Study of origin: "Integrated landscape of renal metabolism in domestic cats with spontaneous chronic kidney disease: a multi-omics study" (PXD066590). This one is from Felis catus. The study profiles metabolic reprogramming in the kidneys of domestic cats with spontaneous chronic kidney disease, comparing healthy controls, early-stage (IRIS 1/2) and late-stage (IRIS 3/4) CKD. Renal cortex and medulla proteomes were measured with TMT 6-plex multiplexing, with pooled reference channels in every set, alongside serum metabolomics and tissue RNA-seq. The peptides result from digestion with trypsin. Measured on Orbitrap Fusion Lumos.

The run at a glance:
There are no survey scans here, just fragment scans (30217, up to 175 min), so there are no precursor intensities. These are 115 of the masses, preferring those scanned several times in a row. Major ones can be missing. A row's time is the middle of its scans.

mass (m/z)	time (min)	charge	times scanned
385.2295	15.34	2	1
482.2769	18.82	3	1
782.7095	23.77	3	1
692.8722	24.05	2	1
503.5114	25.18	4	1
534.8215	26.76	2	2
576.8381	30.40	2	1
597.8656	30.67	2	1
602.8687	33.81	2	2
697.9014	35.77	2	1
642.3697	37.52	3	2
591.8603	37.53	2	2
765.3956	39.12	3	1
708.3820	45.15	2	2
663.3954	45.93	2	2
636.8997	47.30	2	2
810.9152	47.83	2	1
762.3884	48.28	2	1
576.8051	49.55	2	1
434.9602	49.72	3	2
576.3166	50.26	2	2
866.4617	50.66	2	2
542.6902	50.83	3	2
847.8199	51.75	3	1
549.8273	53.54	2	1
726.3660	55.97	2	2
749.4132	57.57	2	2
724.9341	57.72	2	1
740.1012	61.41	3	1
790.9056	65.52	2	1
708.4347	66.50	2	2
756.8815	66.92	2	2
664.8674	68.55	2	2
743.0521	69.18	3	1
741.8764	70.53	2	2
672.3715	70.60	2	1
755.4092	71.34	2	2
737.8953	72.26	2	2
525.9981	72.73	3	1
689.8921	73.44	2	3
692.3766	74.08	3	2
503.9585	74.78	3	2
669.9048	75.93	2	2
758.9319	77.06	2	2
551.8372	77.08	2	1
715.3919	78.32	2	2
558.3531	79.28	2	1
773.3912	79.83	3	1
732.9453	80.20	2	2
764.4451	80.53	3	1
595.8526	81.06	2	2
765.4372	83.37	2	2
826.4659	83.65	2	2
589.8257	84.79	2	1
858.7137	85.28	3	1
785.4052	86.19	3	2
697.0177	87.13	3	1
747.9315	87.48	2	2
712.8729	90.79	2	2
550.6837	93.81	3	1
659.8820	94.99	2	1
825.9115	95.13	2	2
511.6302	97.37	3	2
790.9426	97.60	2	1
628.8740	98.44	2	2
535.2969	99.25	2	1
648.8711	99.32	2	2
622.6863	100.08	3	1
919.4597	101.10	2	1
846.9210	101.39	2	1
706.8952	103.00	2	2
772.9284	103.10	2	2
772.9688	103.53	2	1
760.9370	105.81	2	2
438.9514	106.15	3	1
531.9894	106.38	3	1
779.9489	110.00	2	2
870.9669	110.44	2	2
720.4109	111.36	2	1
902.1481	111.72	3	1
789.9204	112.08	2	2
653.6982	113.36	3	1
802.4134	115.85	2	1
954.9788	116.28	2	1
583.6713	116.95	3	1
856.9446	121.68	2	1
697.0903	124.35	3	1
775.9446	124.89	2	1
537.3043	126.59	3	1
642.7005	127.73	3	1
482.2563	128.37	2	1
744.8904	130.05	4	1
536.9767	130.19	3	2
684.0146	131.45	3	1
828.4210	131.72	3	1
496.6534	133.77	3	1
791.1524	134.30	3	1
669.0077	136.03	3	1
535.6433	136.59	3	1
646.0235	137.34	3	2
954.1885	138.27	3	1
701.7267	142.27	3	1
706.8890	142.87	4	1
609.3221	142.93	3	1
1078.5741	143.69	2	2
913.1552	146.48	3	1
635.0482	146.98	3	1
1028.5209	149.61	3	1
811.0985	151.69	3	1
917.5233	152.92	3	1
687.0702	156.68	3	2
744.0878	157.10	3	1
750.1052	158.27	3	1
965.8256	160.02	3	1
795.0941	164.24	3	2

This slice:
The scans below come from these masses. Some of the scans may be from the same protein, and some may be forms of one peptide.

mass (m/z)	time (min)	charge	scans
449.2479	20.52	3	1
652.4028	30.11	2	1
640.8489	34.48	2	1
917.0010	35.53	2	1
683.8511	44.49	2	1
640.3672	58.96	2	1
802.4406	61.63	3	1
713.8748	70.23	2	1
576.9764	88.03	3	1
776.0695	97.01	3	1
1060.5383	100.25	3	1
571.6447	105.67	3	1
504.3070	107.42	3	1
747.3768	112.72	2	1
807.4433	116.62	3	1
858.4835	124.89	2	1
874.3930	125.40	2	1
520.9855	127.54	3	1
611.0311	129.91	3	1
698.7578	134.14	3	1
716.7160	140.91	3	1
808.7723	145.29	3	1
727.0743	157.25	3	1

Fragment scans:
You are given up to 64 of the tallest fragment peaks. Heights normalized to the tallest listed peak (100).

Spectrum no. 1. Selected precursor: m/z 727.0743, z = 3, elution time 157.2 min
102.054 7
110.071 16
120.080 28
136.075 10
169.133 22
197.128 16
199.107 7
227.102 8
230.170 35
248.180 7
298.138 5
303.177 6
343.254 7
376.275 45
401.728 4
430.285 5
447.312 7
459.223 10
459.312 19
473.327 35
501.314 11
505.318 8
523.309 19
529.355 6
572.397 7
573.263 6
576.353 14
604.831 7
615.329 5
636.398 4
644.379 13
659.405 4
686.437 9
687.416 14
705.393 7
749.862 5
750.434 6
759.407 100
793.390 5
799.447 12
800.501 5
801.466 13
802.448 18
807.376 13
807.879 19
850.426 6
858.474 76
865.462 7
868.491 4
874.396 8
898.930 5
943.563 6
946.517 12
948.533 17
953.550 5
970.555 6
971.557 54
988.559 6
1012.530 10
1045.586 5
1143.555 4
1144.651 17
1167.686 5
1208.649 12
Ranked matches: {"[TMT6plex]-ISVDDVLPVFDNLM[Oxidation]K[TMT6plex]": "99%"}
Fragment annotation:
mz,ion
120.080,F immonium
169.133,int PV-CO
197.128,int PV
230.170,tag ion
343.254,b1
376.275,y1
430.285,b2
459.223,int PVFD
459.312,y2-CH4SO
523.309,y2
529.355,b3
572.397,y3-CH4SO
573.263,int PVFDN
604.831,y8^2
636.398,y3
644.379,b4
686.437,y4-CH4SO
750.434,y4
759.407,b5
801.466,y5-CH4SO
858.474,b6
865.462,y5
943.563,a7
948.533,y6-CH4SO
953.550,b7-H2O
971.557,b7
1012.530,y6
1144.651,y8-CH4SO
1167.686,b9
1208.649,y8
Likely interfering peptide: [TMT6plex]-EFSAETFTFHADLC[Carbamidomethyl]TLPEAEK[TMT6plex] (4+), giving y2 505.318, y3 576.353, y4 705.393, b5 793.390, y5 802.448

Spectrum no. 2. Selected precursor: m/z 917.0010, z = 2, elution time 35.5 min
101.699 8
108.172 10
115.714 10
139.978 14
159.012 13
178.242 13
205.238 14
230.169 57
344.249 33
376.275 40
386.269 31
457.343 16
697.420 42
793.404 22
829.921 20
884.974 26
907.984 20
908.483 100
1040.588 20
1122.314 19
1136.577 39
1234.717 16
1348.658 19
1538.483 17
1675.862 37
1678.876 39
Ranked matches: {"[TMT6plex]-RVPDITEC[Carbamidomethyl]QEK[TMT6plex]": "99%"}
Fragment annotation:
mz,ion
230.169,tag ion
376.275,y1
386.269,b1
457.343,a2
697.420,b4
793.404,y4
907.984,prec-H2O^2
908.483,prec-NH3^2
1040.588,b7
1136.577,y7
1348.658,y9

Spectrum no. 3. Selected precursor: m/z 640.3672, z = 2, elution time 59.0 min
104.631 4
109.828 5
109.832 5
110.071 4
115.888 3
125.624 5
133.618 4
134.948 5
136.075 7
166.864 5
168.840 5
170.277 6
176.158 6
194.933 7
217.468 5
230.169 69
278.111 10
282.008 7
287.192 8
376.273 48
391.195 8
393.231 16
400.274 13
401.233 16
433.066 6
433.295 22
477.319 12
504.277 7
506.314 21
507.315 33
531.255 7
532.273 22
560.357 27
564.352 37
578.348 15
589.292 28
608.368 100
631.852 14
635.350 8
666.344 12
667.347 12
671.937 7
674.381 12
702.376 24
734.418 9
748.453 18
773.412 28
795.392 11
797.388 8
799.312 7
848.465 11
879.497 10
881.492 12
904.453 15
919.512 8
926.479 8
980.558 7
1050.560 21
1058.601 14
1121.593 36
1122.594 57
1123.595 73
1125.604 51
Ranked matches: {"[TMT6plex]-GNMGLAMK[TMT6plex]": "99%"}
Fragment annotation:
mz,ion
230.169,tag ion
287.192,b1
376.273,y1
401.233,b2
504.277,a3
507.315,y2
532.273,b3
578.348,y3
589.292,b4
631.852,prec-NH3^2
674.381,a5
702.376,b5
748.453,y5
773.412,b6
879.497,y6
904.453,b7

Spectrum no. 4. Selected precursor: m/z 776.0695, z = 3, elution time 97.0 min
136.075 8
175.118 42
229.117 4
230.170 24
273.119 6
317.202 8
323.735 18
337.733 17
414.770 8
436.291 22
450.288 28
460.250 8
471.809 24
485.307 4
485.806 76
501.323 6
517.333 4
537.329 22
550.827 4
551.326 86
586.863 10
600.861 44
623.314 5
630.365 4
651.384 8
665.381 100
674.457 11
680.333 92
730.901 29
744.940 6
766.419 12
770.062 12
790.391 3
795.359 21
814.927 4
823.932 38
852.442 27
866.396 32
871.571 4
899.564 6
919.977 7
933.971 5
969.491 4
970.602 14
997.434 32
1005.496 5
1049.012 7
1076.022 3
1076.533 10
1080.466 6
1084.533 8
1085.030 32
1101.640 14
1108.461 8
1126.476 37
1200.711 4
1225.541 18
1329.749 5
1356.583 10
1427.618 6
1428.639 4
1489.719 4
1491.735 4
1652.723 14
Ranked matches: {"[TMT6plex]-SK[TMT6plex]PGAAMVEMADGYAVDR": "99%"}
Fragment annotation:
mz,ion
136.075,Y immonium
175.118,y1
229.117,int VE
230.170,tag ion
273.119,y2-NH3
317.202,b1
337.733,b2^2
414.770,b4^2
450.288,b5^2
460.250,y4
485.806,b6^2
551.326,b7^2
600.861,b8^2
623.314,y5
665.381,b9^2
674.457,b2
680.333,y6
730.901,b10^2
766.419,b11^2
770.062,prec-H2O^3
795.359,y7
814.927,b12-H2O^2
823.932,b12^2
852.442,b13^2
866.396,y8
871.571,a5
899.564,b5
933.971,b14^2
969.491,b15^2
970.602,b6
997.434,y9
1005.496,y17^2
1076.533,b17^2
1101.640,b7
1108.461,y10-H2O
1126.476,y10
1200.711,b8
1225.541,y11
1329.749,b9
1356.583,y12
1427.618,y13
1652.723,y16

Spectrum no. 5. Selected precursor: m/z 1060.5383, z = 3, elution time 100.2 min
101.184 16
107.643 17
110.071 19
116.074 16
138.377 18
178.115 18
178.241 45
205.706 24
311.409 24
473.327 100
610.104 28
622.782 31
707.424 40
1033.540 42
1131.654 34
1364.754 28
Ranked matches: {"[TMT6plex]-EGGQYGLVAAC[Carbamidomethyl]AAGGQGHAM[Oxidation]IVEAYPK[TMT6plex]": "60%", "something else": "40%"}
Fragment annotation:
mz,ion
110.071,H immonium
473.327,y2
707.424,y4
1033.540,b8
1131.654,y8-CH4SO

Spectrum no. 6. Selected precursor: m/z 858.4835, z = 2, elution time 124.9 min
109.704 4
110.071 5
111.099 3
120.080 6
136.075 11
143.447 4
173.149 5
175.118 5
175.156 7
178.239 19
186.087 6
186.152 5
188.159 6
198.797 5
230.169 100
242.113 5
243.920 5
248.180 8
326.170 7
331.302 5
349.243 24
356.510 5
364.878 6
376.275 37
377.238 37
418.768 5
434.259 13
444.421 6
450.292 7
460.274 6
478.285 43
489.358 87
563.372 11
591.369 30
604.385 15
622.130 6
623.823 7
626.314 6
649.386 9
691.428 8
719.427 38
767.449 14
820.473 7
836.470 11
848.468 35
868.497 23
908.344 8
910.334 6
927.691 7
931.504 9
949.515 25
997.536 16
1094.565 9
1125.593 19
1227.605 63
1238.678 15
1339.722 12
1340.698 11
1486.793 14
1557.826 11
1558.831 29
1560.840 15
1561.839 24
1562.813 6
Ranked matches: {"[TMT6plex]-FTLQETYDLK[TMT6plex]": "99%"}
Fragment annotation:
mz,ion
120.080,F immonium
136.075,Y immonium
230.169,tag ion
349.243,a1
376.275,y1
377.238,b1
450.292,a2
460.274,b2-H2O
478.285,b2
489.358,y2
563.372,a3
591.369,b3
604.385,y3
691.428,a4
719.427,b4
767.449,y4
820.473,a5
848.468,b5
868.497,y5
931.504,b6-H2O
949.515,b6
997.536,y6
1094.565,b7-H2O
1125.593,y7
1227.605,b8
1238.678,y8
1339.722,y9
1340.698,b9

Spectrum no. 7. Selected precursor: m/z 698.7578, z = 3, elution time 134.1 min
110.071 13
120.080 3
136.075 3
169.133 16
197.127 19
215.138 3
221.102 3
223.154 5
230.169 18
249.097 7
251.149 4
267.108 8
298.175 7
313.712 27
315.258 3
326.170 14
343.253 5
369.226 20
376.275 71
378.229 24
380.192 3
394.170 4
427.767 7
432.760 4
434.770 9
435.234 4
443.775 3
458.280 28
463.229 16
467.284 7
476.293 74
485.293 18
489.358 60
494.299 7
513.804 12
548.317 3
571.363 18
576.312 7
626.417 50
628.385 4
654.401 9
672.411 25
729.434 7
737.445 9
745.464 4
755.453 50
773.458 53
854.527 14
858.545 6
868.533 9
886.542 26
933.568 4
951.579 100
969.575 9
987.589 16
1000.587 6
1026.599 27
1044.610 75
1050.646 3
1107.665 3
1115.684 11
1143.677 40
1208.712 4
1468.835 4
Ranked matches: {"[TMT6plex]-LDITTLTGVPVEHIK[TMT6plex]": "99%"}
Fragment annotation:
mz,ion
110.071,H immonium
169.133,int VP-CO
197.127,int VP
215.138,int IT
223.154,int HI-CO
230.169,tag ion
249.097,int EH-H2O
251.149,int HI
267.108,int EH
313.712,y3^2
315.258,a1
326.170,int PVE
343.253,b1
369.226,y4-H2O^2
376.275,y1
378.229,y4^2
380.192,int EHI
427.767,y5^2
458.280,b2
463.229,int PVEH
467.284,y6-H2O^2
476.293,y6^2
489.358,y2
571.363,b3
576.312,int PVEHI
626.417,y3
654.401,b4-H2O
672.411,b4
737.445,y4-H2O
745.464,a5
755.453,y4
773.458,b5
854.527,y5
858.545,a6
868.533,b6-H2O
886.542,b6
933.568,y6-H2O
951.579,y6
969.575,b7-H2O
987.589,b7
1026.599,b8-H2O
1044.610,b8
1050.646,y7
1107.665,y8
1115.684,a9
1143.677,b9
1208.712,y9
1468.835,b12

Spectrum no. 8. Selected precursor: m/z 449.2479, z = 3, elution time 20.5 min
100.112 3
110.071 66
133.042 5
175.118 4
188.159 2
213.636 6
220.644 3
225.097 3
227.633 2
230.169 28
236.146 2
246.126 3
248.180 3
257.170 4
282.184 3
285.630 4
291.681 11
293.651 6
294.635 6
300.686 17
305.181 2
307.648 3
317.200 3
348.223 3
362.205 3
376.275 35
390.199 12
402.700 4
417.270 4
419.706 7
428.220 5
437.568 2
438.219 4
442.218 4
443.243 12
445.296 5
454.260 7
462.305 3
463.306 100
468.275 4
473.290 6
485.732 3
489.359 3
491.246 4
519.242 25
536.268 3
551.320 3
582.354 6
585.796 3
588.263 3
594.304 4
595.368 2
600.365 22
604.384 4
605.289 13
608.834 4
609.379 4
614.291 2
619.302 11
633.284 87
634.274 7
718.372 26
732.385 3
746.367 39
Ranked matches: {"[TMT6plex]-C[Carbamidomethyl]ENLHSK[TMT6plex]": "99%"}
Fragment annotation:
mz,ion
110.071,H immonium
133.042,C(cam) immonium
225.097,int HS
230.169,tag ion
291.681,y3-H2O^2
300.686,y3^2
348.223,y4-H2O^2
362.205,a1
376.275,y1
390.199,b1
442.218,b5^2
443.243,prec-H2O^3
445.296,y2-H2O
463.306,y2
485.732,b6^2
491.246,a2
519.242,b2
582.354,y3-H2O
600.365,y3
605.289,a3
633.284,b3
718.372,a4
746.367,b4

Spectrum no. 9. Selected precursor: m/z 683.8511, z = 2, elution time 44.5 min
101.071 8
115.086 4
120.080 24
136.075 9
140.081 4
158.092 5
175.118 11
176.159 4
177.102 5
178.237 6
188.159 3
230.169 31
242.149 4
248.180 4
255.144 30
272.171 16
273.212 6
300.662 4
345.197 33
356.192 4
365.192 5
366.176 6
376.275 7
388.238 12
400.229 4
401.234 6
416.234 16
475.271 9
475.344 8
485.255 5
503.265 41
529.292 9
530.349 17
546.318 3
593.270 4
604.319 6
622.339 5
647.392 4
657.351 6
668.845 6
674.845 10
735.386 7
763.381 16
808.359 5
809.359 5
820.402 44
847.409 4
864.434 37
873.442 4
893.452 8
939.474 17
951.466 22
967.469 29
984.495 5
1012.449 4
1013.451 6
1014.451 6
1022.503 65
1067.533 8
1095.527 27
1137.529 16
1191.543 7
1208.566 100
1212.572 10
Ranked matches: {"[TMT6plex]-DASPYGFQPR": "99%"}
Fragment annotation:
mz,ion
101.071,Q immonium
120.080,F immonium
136.075,Y immonium
158.092,y1-NH3
175.118,y1
230.169,tag ion
255.144,y2-NH3
272.171,y2
345.197,b1
388.238,a2
400.229,y3
416.234,b2
475.271,a3
485.255,b3-H2O
503.265,b3
593.270,int PYGFQ
604.319,y5
674.845,prec-H2O^2
735.386,a5
763.381,b5
820.402,b6
847.409,y7-NH3
864.434,y7
939.474,a7
951.466,y8
967.469,b7
1022.503,y9
1067.533,a8
1095.527,b8

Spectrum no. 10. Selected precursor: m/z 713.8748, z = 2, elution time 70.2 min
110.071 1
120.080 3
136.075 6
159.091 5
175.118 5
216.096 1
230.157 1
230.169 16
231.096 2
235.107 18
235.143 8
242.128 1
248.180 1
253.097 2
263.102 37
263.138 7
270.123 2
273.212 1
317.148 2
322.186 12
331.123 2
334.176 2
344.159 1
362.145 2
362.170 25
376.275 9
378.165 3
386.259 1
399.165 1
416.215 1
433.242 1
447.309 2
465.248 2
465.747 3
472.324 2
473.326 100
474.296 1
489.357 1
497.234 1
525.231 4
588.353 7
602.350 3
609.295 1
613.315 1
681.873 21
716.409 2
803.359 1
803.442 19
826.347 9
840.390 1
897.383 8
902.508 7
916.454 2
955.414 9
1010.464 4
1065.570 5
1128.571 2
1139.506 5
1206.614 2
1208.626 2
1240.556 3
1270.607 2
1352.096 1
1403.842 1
Ranked matches: {"DFVYVSQDPK[TMT6plex]": "99%"}
Fragment annotation:
mz,ion
120.080,F immonium
136.075,Y immonium
216.096,int SQ
230.169,tag ion
235.107,a2
235.143,int VY-CO
263.102,b2
263.138,int VY
331.123,int SQD
334.176,a3
344.159,b3-H2O
362.170,b3
376.275,y1
473.326,y2
497.234,a4
525.231,b4
588.353,y3
716.409,y4
803.442,y5
902.508,y6
1065.570,y7

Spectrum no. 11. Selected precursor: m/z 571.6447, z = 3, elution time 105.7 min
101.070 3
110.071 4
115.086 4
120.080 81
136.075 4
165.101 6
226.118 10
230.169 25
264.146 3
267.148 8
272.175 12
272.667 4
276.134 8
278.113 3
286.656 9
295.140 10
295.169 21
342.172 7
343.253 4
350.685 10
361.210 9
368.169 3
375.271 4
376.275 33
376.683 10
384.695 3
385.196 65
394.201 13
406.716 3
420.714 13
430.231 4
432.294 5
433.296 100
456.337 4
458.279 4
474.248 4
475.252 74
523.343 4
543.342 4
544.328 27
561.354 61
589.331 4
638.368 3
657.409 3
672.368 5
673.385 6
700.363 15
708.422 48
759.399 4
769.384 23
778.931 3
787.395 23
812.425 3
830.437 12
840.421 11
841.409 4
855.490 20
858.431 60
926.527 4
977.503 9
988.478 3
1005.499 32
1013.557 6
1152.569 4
Ranked matches: {"[TMT6plex]-MNPQSAFFQGK[TMT6plex]": "99%"}
Fragment annotation:
mz,ion
101.070,Q immonium
120.080,F immonium
226.118,int PQ
230.169,tag ion
272.667,y3-NH3^2
276.134,int FQ
361.210,b1
376.275,y1
433.296,y2
475.252,b2
543.342,y3-H2O
544.328,y3-NH3
561.354,y3
672.368,a4
700.363,b4
708.422,y4
759.399,a5
769.384,b5-H2O
787.395,b5
830.437,a6
840.421,b6-H2O
841.409,b6-NH3
855.490,y5
858.431,b6
926.527,y6
977.503,a7
988.478,b7-NH3
1005.499,b7
1013.557,y7
1152.569,b8

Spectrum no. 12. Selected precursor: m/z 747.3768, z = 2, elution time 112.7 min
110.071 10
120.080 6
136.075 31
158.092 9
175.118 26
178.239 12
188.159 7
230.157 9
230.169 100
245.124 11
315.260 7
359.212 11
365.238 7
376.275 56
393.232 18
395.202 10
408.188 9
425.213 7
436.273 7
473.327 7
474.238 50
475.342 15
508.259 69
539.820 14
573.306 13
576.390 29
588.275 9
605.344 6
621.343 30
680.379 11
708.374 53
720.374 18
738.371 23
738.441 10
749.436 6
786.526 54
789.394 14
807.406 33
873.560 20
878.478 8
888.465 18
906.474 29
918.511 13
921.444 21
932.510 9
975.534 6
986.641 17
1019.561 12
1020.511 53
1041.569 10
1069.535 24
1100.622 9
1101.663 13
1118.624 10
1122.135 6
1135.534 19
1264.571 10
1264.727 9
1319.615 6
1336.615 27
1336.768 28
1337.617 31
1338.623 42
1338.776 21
Ranked matches: {"[TMT6plex]-EDVFSVYYSR": "99%"}
Fragment annotation:
mz,ion
120.080,F immonium
136.075,Y immonium
158.092,y1-NH3
175.118,y1
230.169,tag ion
245.124,y2-NH3
359.212,b1
408.188,y3-NH3
425.213,y3
474.238,b2
573.306,b3
588.275,y4
720.374,b4
738.371,prec-H2O^2
789.394,b5-H2O
807.406,b5
878.478,a6
888.465,b6-H2O
906.474,b6
921.444,y7
1020.511,y8
1069.535,b7
1135.534,y9
Likely interfering peptide: [TMT6plex]-YDLSPITVK[TMT6plex] (2+), giving y1 376.275, y2 475.342, b2 508.259, y3 576.390, b3 621.343, b4 708.374, y5 786.526, y6 873.560, b6 918.511, y7 986.641, b7 1019.561, y8 1101.663, b8 1118.624

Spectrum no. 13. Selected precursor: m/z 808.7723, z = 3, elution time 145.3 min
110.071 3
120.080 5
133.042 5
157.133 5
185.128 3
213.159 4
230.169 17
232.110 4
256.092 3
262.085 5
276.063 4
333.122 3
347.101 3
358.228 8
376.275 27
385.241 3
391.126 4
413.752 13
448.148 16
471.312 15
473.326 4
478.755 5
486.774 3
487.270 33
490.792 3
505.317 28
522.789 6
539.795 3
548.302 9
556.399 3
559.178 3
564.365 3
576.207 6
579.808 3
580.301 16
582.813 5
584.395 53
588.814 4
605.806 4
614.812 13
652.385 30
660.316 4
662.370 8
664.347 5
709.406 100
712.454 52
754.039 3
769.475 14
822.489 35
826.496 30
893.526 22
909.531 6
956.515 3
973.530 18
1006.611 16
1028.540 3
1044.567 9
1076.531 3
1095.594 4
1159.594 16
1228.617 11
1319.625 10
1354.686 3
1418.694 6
Ranked matches: {"[TMT6plex]-QLIQGGM[Oxidation]ADC[Carbamidomethyl]VLALGFEK[TMT6plex]": "99%"}
Fragment annotation:
mz,ion
120.080,F immonium
133.042,C(cam) immonium
157.133,int LA-CO
185.128,int LA
213.159,int VL
230.169,tag ion
262.085,int GGM[Oxidation]
276.063,int DC[Carbamidomethyl]
333.122,int GGM[Oxidation]A
347.101,int ADC[Carbamidomethyl]
358.228,b1
376.275,y1
391.126,int GM[Oxidation]AD
471.312,b2
505.317,y2
556.399,a3
584.395,b3
652.385,y3
709.406,y4
712.454,b4
769.475,b5
822.489,y5
826.496,b6
893.526,y6
909.531,b7-CH4SO
973.530,b7
1006.611,y7
1044.567,b8
1095.594,b9-CH4SO
1159.594,b9
1319.625,b10
1354.686,b11-CH4SO
1418.694,b11

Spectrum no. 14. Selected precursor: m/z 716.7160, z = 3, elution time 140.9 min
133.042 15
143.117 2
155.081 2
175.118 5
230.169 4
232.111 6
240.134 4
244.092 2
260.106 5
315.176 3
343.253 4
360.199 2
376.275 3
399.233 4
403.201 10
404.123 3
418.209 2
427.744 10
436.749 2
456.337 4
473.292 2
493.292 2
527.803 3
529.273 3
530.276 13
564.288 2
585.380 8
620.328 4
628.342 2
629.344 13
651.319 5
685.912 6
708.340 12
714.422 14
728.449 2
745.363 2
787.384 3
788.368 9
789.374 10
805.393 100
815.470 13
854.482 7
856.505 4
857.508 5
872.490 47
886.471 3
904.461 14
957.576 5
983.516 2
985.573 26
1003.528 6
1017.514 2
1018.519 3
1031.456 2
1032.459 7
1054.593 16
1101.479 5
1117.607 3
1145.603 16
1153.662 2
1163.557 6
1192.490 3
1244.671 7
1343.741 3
Ranked matches: {"[TMT6plex]-LLEETGIC[Carbamidomethyl]VVPGSGFGQR": "99%"}
Fragment annotation:
mz,ion
133.042,C(cam) immonium
155.081,int PG
175.118,y1
230.169,tag ion
232.111,int C[Carbamidomethyl]V-CO
260.106,int C[Carbamidomethyl]V
343.253,b1
360.199,y3
403.201,y8^2
456.337,b2
564.288,y5
585.380,b3
651.319,y6
708.340,y7
714.422,b4
787.384,y8-H2O
788.368,y8-NH3
805.393,y8
815.470,b5
854.482,b6-H2O
872.490,b6
904.461,y9
957.576,a7
985.573,b7
1003.528,y10
1117.607,a8
1145.603,b8
1163.557,y11
1244.671,b9
1343.741,b10

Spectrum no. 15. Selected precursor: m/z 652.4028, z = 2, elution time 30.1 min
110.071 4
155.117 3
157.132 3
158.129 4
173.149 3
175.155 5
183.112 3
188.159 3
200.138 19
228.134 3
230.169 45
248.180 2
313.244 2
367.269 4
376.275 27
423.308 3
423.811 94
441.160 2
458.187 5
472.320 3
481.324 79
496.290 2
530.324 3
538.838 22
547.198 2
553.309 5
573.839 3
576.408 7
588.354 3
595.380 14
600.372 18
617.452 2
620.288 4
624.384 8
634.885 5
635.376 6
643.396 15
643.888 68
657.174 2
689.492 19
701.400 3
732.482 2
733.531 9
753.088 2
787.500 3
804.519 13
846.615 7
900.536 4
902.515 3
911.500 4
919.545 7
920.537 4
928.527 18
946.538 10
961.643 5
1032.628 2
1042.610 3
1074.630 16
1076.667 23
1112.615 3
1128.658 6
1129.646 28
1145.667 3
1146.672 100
Ranked matches: {"INDDLK[TMT6plex]K[TMT6plex]": "95%"}
Fragment annotation:
mz,ion
200.138,a2
228.134,b2
230.169,tag ion
376.275,y1
441.160,b4-NH3
458.187,b4
472.320,y4-H2O^2
481.324,y4^2
530.324,y5-NH3^2
538.838,y5^2
643.396,prec-H2O^2
643.888,prec-NH3^2
701.400,int DDLK[TMT6plex]
733.531,y2
846.615,y3
900.536,a6
911.500,b6-NH3
928.527,b6
961.643,y4
1076.667,y5

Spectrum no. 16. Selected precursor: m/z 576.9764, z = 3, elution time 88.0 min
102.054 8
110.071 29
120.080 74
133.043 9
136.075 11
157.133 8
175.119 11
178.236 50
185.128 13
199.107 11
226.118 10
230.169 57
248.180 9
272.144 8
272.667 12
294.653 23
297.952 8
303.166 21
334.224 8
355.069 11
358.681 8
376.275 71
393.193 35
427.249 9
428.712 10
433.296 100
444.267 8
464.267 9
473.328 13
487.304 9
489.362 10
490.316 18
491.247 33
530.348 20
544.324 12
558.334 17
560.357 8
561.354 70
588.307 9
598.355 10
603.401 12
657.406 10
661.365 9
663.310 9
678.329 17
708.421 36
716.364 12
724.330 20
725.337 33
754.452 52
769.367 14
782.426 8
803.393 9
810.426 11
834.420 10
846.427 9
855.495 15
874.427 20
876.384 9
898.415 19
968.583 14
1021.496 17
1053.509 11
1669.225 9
Against scan 11, the neutral mass is about 16.00 Da heavier. Shared peaks include that scan's y1, y2, y3, y4 and y5. Shifted by that mass: that scan's b2 to 491.247, b4 to 716.364, b5 to 803.393, b6 to 874.427, b7 to 1021.496.
Ranked matches: {"[TMT6plex]-M[Oxidation]NPQSAFFQGK[TMT6plex]": "99%"}
Fragment annotation:
mz,ion
120.080,F immonium
230.169,tag ion
272.667,y3-NH3^2
376.275,y1
427.249,b2-CH4SO
433.296,y2
491.247,b2
544.324,y3-NH3
561.354,y3
708.421,y4
716.364,b4
803.393,b5
810.426,b6-CH4SO
846.427,a6
855.495,y5
874.427,b6
1021.496,b7

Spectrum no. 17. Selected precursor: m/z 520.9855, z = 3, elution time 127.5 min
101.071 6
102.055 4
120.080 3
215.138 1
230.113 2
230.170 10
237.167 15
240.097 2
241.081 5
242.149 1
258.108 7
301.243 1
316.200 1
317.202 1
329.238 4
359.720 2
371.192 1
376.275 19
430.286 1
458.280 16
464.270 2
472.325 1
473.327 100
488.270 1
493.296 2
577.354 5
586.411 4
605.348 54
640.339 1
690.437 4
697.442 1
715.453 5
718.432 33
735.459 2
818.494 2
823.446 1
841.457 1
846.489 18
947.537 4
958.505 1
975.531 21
Ranked matches: {"[TMT6plex]-VEFIQELPK[TMT6plex]": "99%"}
Fragment annotation:
mz,ion
101.071,Q immonium
102.055,E immonium
120.080,F immonium
230.113,int QE-CO
230.170,tag ion
237.167,y2^2
240.097,int QE-H2O
242.149,int IQ
258.108,int QE
301.243,a1
329.238,b1
371.192,int IQE
376.275,y1
430.286,a2
458.280,b2
473.327,y2
577.354,a3
586.411,y3
605.348,b3
690.437,a4
697.442,y4-H2O
715.453,y4
718.432,b4
818.494,a5
846.489,b5
947.537,a6
958.505,b6-NH3
975.531,b6

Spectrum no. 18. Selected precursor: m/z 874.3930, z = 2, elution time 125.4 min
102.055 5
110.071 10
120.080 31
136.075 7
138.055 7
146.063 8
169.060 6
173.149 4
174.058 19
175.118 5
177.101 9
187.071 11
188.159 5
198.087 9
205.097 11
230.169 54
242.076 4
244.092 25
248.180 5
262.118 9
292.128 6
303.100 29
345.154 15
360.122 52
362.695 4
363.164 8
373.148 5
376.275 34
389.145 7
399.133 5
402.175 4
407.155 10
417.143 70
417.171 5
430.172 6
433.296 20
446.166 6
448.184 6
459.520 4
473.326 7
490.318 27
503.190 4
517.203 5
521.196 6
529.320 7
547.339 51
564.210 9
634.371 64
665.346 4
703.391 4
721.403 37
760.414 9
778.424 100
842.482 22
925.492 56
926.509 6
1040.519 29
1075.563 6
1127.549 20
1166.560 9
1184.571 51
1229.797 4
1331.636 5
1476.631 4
Ranked matches: {"[Acetyl]-MEGGFGSDFGSSGGGK[TMT6plex]": "99%"}
Fragment annotation:
mz,ion
102.055,E immonium
120.080,F immonium
146.063,a1
169.060,int EG-H2O
174.058,b1
177.101,int GF-CO
187.071,int EG
205.097,int GF
230.169,tag ion
244.092,int EGG
262.118,int GGF
292.128,int FGS
303.100,b2
360.122,b3
376.275,y1
389.145,a4
399.133,b4-H2O
407.155,int FGSD
417.143,b4
433.296,y2
490.318,y3
547.339,y4
564.210,b5
634.371,y5
703.391,y6-H2O
721.403,y6
760.414,y7-H2O
778.424,y7
925.492,y8
1040.519,y9
1127.549,y10
1166.560,y11-H2O
1184.571,y11
1331.636,y12

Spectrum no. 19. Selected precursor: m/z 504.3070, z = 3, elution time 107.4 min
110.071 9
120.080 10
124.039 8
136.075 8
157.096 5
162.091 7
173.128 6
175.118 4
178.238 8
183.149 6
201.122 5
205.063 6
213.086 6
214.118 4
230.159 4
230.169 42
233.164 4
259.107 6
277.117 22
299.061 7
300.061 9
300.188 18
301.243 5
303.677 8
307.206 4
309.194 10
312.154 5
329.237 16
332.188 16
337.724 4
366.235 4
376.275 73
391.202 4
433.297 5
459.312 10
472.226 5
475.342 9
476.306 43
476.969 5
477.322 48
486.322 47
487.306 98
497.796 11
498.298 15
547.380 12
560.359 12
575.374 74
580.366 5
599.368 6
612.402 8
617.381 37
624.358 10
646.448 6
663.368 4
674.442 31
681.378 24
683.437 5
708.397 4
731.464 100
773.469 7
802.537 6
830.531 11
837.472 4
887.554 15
Ranked matches: {"[TMT6plex]-VFVVGVGM[Oxidation]TK[TMT6plex]": "99%"}
Fragment annotation:
mz,ion
120.080,F immonium
157.096,int VG
205.063,int GM[Oxidation]
214.118,int GVG
230.159,y2-H2O^2
230.169,tag ion
301.243,a1
303.677,y3-H2O^2
329.237,b1
332.188,y4-H2O^2
376.275,y1
459.312,y2-H2O
476.306,b2
477.322,y2
498.298,prec-H2O^3
547.380,a3
560.359,y3-CH4SO
575.374,b3
617.381,y4-CH4SO
624.358,y3
646.448,a4
663.368,y4-H2O
674.442,b4
681.378,y4
731.464,b5
773.469,y6-CH4SO
802.537,a6
830.531,b6
837.472,y6
887.554,b7

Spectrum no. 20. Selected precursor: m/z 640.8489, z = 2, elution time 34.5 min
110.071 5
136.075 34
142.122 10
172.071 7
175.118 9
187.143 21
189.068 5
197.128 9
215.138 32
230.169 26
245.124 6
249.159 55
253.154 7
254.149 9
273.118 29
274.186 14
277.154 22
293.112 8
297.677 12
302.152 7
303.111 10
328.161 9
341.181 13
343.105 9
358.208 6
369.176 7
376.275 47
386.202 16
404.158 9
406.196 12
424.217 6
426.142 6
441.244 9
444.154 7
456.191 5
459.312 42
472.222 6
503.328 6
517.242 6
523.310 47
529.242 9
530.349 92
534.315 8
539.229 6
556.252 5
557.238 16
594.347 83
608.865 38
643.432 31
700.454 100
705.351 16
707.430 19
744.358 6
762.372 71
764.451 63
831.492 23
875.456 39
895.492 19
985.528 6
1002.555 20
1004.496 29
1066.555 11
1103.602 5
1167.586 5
Ranked matches: {"ITGNMGLAM[Oxidation]K[TMT6plex]": "99%"}
Fragment annotation:
mz,ion
187.143,a2
197.128,b2-H2O
215.138,b2
230.169,tag ion
254.149,b3-H2O
273.118,int TGN
302.152,int MGL
303.111,int GNM
358.208,a4
369.176,b4-NH3
376.275,y1
386.202,b4
404.158,int TGNM
459.312,y2-CH4SO
517.242,b5
523.310,y2
530.349,y3-CH4SO
556.252,b6-H2O
557.238,b6-NH3
594.347,y3
643.432,y4-CH4SO
700.454,y5-CH4SO
707.430,y4
764.451,y5
831.492,y6-CH4SO
895.492,y6
1002.555,y8-CH4SO
1066.555,y8
1103.602,y9-CH4SO

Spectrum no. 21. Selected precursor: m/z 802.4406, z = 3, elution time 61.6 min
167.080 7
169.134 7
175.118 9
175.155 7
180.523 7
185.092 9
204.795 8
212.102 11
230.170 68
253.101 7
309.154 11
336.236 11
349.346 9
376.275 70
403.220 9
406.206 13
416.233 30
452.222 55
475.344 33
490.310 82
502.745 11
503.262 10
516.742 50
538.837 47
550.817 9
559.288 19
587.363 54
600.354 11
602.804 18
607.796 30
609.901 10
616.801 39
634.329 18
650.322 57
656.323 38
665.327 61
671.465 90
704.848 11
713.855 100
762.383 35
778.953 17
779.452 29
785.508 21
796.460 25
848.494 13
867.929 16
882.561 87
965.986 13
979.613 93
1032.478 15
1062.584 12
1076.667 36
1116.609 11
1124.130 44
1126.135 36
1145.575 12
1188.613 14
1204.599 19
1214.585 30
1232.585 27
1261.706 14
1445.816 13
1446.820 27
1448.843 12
Ranked matches: {"[TMT6plex]-ADSREDEISPPPPNPVVK[TMT6plex]": "99%"}
Fragment annotation:
mz,ion
167.080,int SP-H2O
185.092,int SP
212.102,int PN
230.170,tag ion
309.154,int PPN
336.236,y4^2
376.275,y1
406.206,int PPPN
416.233,b2
452.222,b6^2
475.344,y2
490.310,y7^2
503.262,b3
516.742,b7^2
538.837,y8^2
587.363,y9^2
607.796,b9-H2O^2
616.801,b9^2
656.323,b10-H2O^2
665.327,b10^2
671.465,y4
704.848,b11-H2O^2
713.855,b11^2
762.383,b12^2
785.508,y5
867.929,b14^2
882.561,y6
965.986,b16^2
979.613,y7
1032.478,b7
1076.667,y8
1204.599,a9
1214.585,b9-H2O
1232.585,b9

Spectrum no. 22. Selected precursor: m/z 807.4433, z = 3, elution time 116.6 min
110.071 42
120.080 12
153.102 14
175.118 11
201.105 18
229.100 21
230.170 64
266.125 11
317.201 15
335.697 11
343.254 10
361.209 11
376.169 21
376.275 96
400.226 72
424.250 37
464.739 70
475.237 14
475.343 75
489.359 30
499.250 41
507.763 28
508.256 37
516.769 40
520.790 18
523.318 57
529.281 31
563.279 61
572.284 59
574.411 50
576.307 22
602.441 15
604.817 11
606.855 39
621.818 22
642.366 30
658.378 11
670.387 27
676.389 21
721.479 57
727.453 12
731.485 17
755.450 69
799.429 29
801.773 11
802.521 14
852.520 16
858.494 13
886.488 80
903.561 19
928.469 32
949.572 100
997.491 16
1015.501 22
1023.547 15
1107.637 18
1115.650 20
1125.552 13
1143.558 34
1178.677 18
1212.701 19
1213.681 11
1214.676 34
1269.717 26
Ranked matches: {"[TMT6plex]-SPDLLMHQGPPDTAEIIK[TMT6plex]": "99%"}
Fragment annotation:
mz,ion
110.071,H immonium
230.170,tag ion
317.201,b1
376.275,y1
489.359,y2
529.281,b3
576.307,b8^2
602.441,y3
604.817,b9^2
606.855,y9^2
642.366,b4
727.453,a5
731.485,y4
755.450,b5
801.773,prec-NH3^3
802.521,y5
858.494,a6
886.488,b6
1023.547,b7
1115.650,y8
1212.701,y9
1269.717,y10

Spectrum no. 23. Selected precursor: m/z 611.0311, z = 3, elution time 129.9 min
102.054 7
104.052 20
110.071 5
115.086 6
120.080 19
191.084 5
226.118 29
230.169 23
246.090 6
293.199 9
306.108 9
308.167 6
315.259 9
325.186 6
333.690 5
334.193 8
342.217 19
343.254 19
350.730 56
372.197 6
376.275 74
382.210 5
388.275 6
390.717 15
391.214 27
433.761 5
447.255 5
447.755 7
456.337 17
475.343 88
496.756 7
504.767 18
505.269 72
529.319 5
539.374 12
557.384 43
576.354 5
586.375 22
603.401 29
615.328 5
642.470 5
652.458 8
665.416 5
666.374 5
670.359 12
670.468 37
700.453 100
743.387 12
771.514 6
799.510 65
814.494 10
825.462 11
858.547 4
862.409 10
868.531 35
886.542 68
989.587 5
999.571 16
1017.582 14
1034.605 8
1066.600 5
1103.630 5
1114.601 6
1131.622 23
Ranked matches: {"[TMT6plex]-ILTLESMNPQVK[TMT6plex]": "99%"}
Fragment annotation:
mz,ion
102.054,E immonium
104.052,M immonium
226.118,int PQ
230.169,tag ion
246.090,int MN
315.259,a1
325.186,int PQV
342.217,y4-NH3^2
343.254,b1
350.730,y4^2
376.275,y1
456.337,b2
475.343,y2
539.374,b3-H2O
557.384,b3
586.375,y3-NH3
603.401,y3
642.470,a4
652.458,b4-H2O
670.468,b4
700.453,y4
771.514,a5
799.510,b5
814.494,y5
858.547,a6
868.531,b6-H2O
886.542,b6
989.587,a7
999.571,b7-H2O
1017.582,b7
1103.630,a8
1114.601,b8-NH3
1131.622,b8

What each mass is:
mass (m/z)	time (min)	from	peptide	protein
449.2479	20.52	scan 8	[TMT6plex]-C[Carbamidomethyl]ENLHSK[TMT6plex]	ACSM3
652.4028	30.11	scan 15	INDDLK[TMT6plex]K[TMT6plex]	NDUFS4
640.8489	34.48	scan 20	ITGNMGLAM[Oxidation]K[TMT6plex]	SCP2
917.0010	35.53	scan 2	[TMT6plex]-RVPDITEC[Carbamidomethyl]QEK[TMT6plex]	NDUFB10
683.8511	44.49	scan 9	[TMT6plex]-DASPYGFQPR	CTH
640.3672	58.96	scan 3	[TMT6plex]-GNMGLAMK[TMT6plex]	SCP2
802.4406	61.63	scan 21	[TMT6plex]-ADSREDEISPPPPNPVVK[TMT6plex]	PRKAR1A
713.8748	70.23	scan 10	DFVYVSQDPK[TMT6plex]	HADHB
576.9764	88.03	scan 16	[TMT6plex]-M[Oxidation]NPQSAFFQGK[TMT6plex]	SCP2
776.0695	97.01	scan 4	[TMT6plex]-SK[TMT6plex]PGAAMVEMADGYAVDR	HNRNPL
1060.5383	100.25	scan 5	[TMT6plex]-EGGQYGLVAAC[Carbamidomethyl]AAGGQGHAM[Oxidation]IVEAYPK[TMT6plex] (uncertain)	HADHB, if the peptide is right
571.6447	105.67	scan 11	[TMT6plex]-MNPQSAFFQGK[TMT6plex]	SCP2
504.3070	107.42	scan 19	[TMT6plex]-VFVVGVGM[Oxidation]TK[TMT6plex]	SCP2
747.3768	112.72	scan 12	[TMT6plex]-EDVFSVYYSR	REN
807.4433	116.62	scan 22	[TMT6plex]-SPDLLMHQGPPDTAEIIK[TMT6plex]	KGD4
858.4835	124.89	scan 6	[TMT6plex]-FTLQETYDLK[TMT6plex]	SERPINB10
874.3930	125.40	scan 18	[Acetyl]-MEGGFGSDFGSSGGGK[TMT6plex]	TIMM13
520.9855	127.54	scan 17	[TMT6plex]-VEFIQELPK[TMT6plex]	ACSM3
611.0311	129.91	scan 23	[TMT6plex]-ILTLESMNPQVK[TMT6plex]	GPT2
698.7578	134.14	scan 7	[TMT6plex]-LDITTLTGVPVEHIK[TMT6plex]	NDUFS4
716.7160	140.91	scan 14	[TMT6plex]-LLEETGIC[Carbamidomethyl]VVPGSGFGQR	GPT2
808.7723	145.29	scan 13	[TMT6plex]-QLIQGGM[Oxidation]ADC[Carbamidomethyl]VLALGFEK[TMT6plex]	SCP2
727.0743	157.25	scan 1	[TMT6plex]-ISVDDVLPVFDNLM[Oxidation]K[TMT6plex]	Cathepsin D (A0ABI7W5T3)

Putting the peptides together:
- Scans 3, 11, 13, 16, 19 and 20: 5 peptides of Sterol carrier protein 2 (SCP2, A0ABI7ZBT2). These scans cover residues 14-23, 120-137, 527-537 and 540-549 of its 562 residues.
- Scans 7 and 15: 2 peptides of NADH dehydrogenase [ubiquinone] iron-sulfur protein 4, mitochondrial (NDUFS4, A0ABI7XQT1). These scans cover residues 59-73 and 187-193 of its 220 residues.
- Scans 8 and 17: 2 peptides of medium-chain acyl-CoA ligase (ACSM3, A0ABI7Z0V5). These scans cover residues 188-194 and 559-567 of its 586 residues.
- Scans 14 and 23: 2 peptides of alanine transaminase (GPT2, A0ABI7W8L2). These scans cover residues 204-215 and 627-644 of its 724 residues.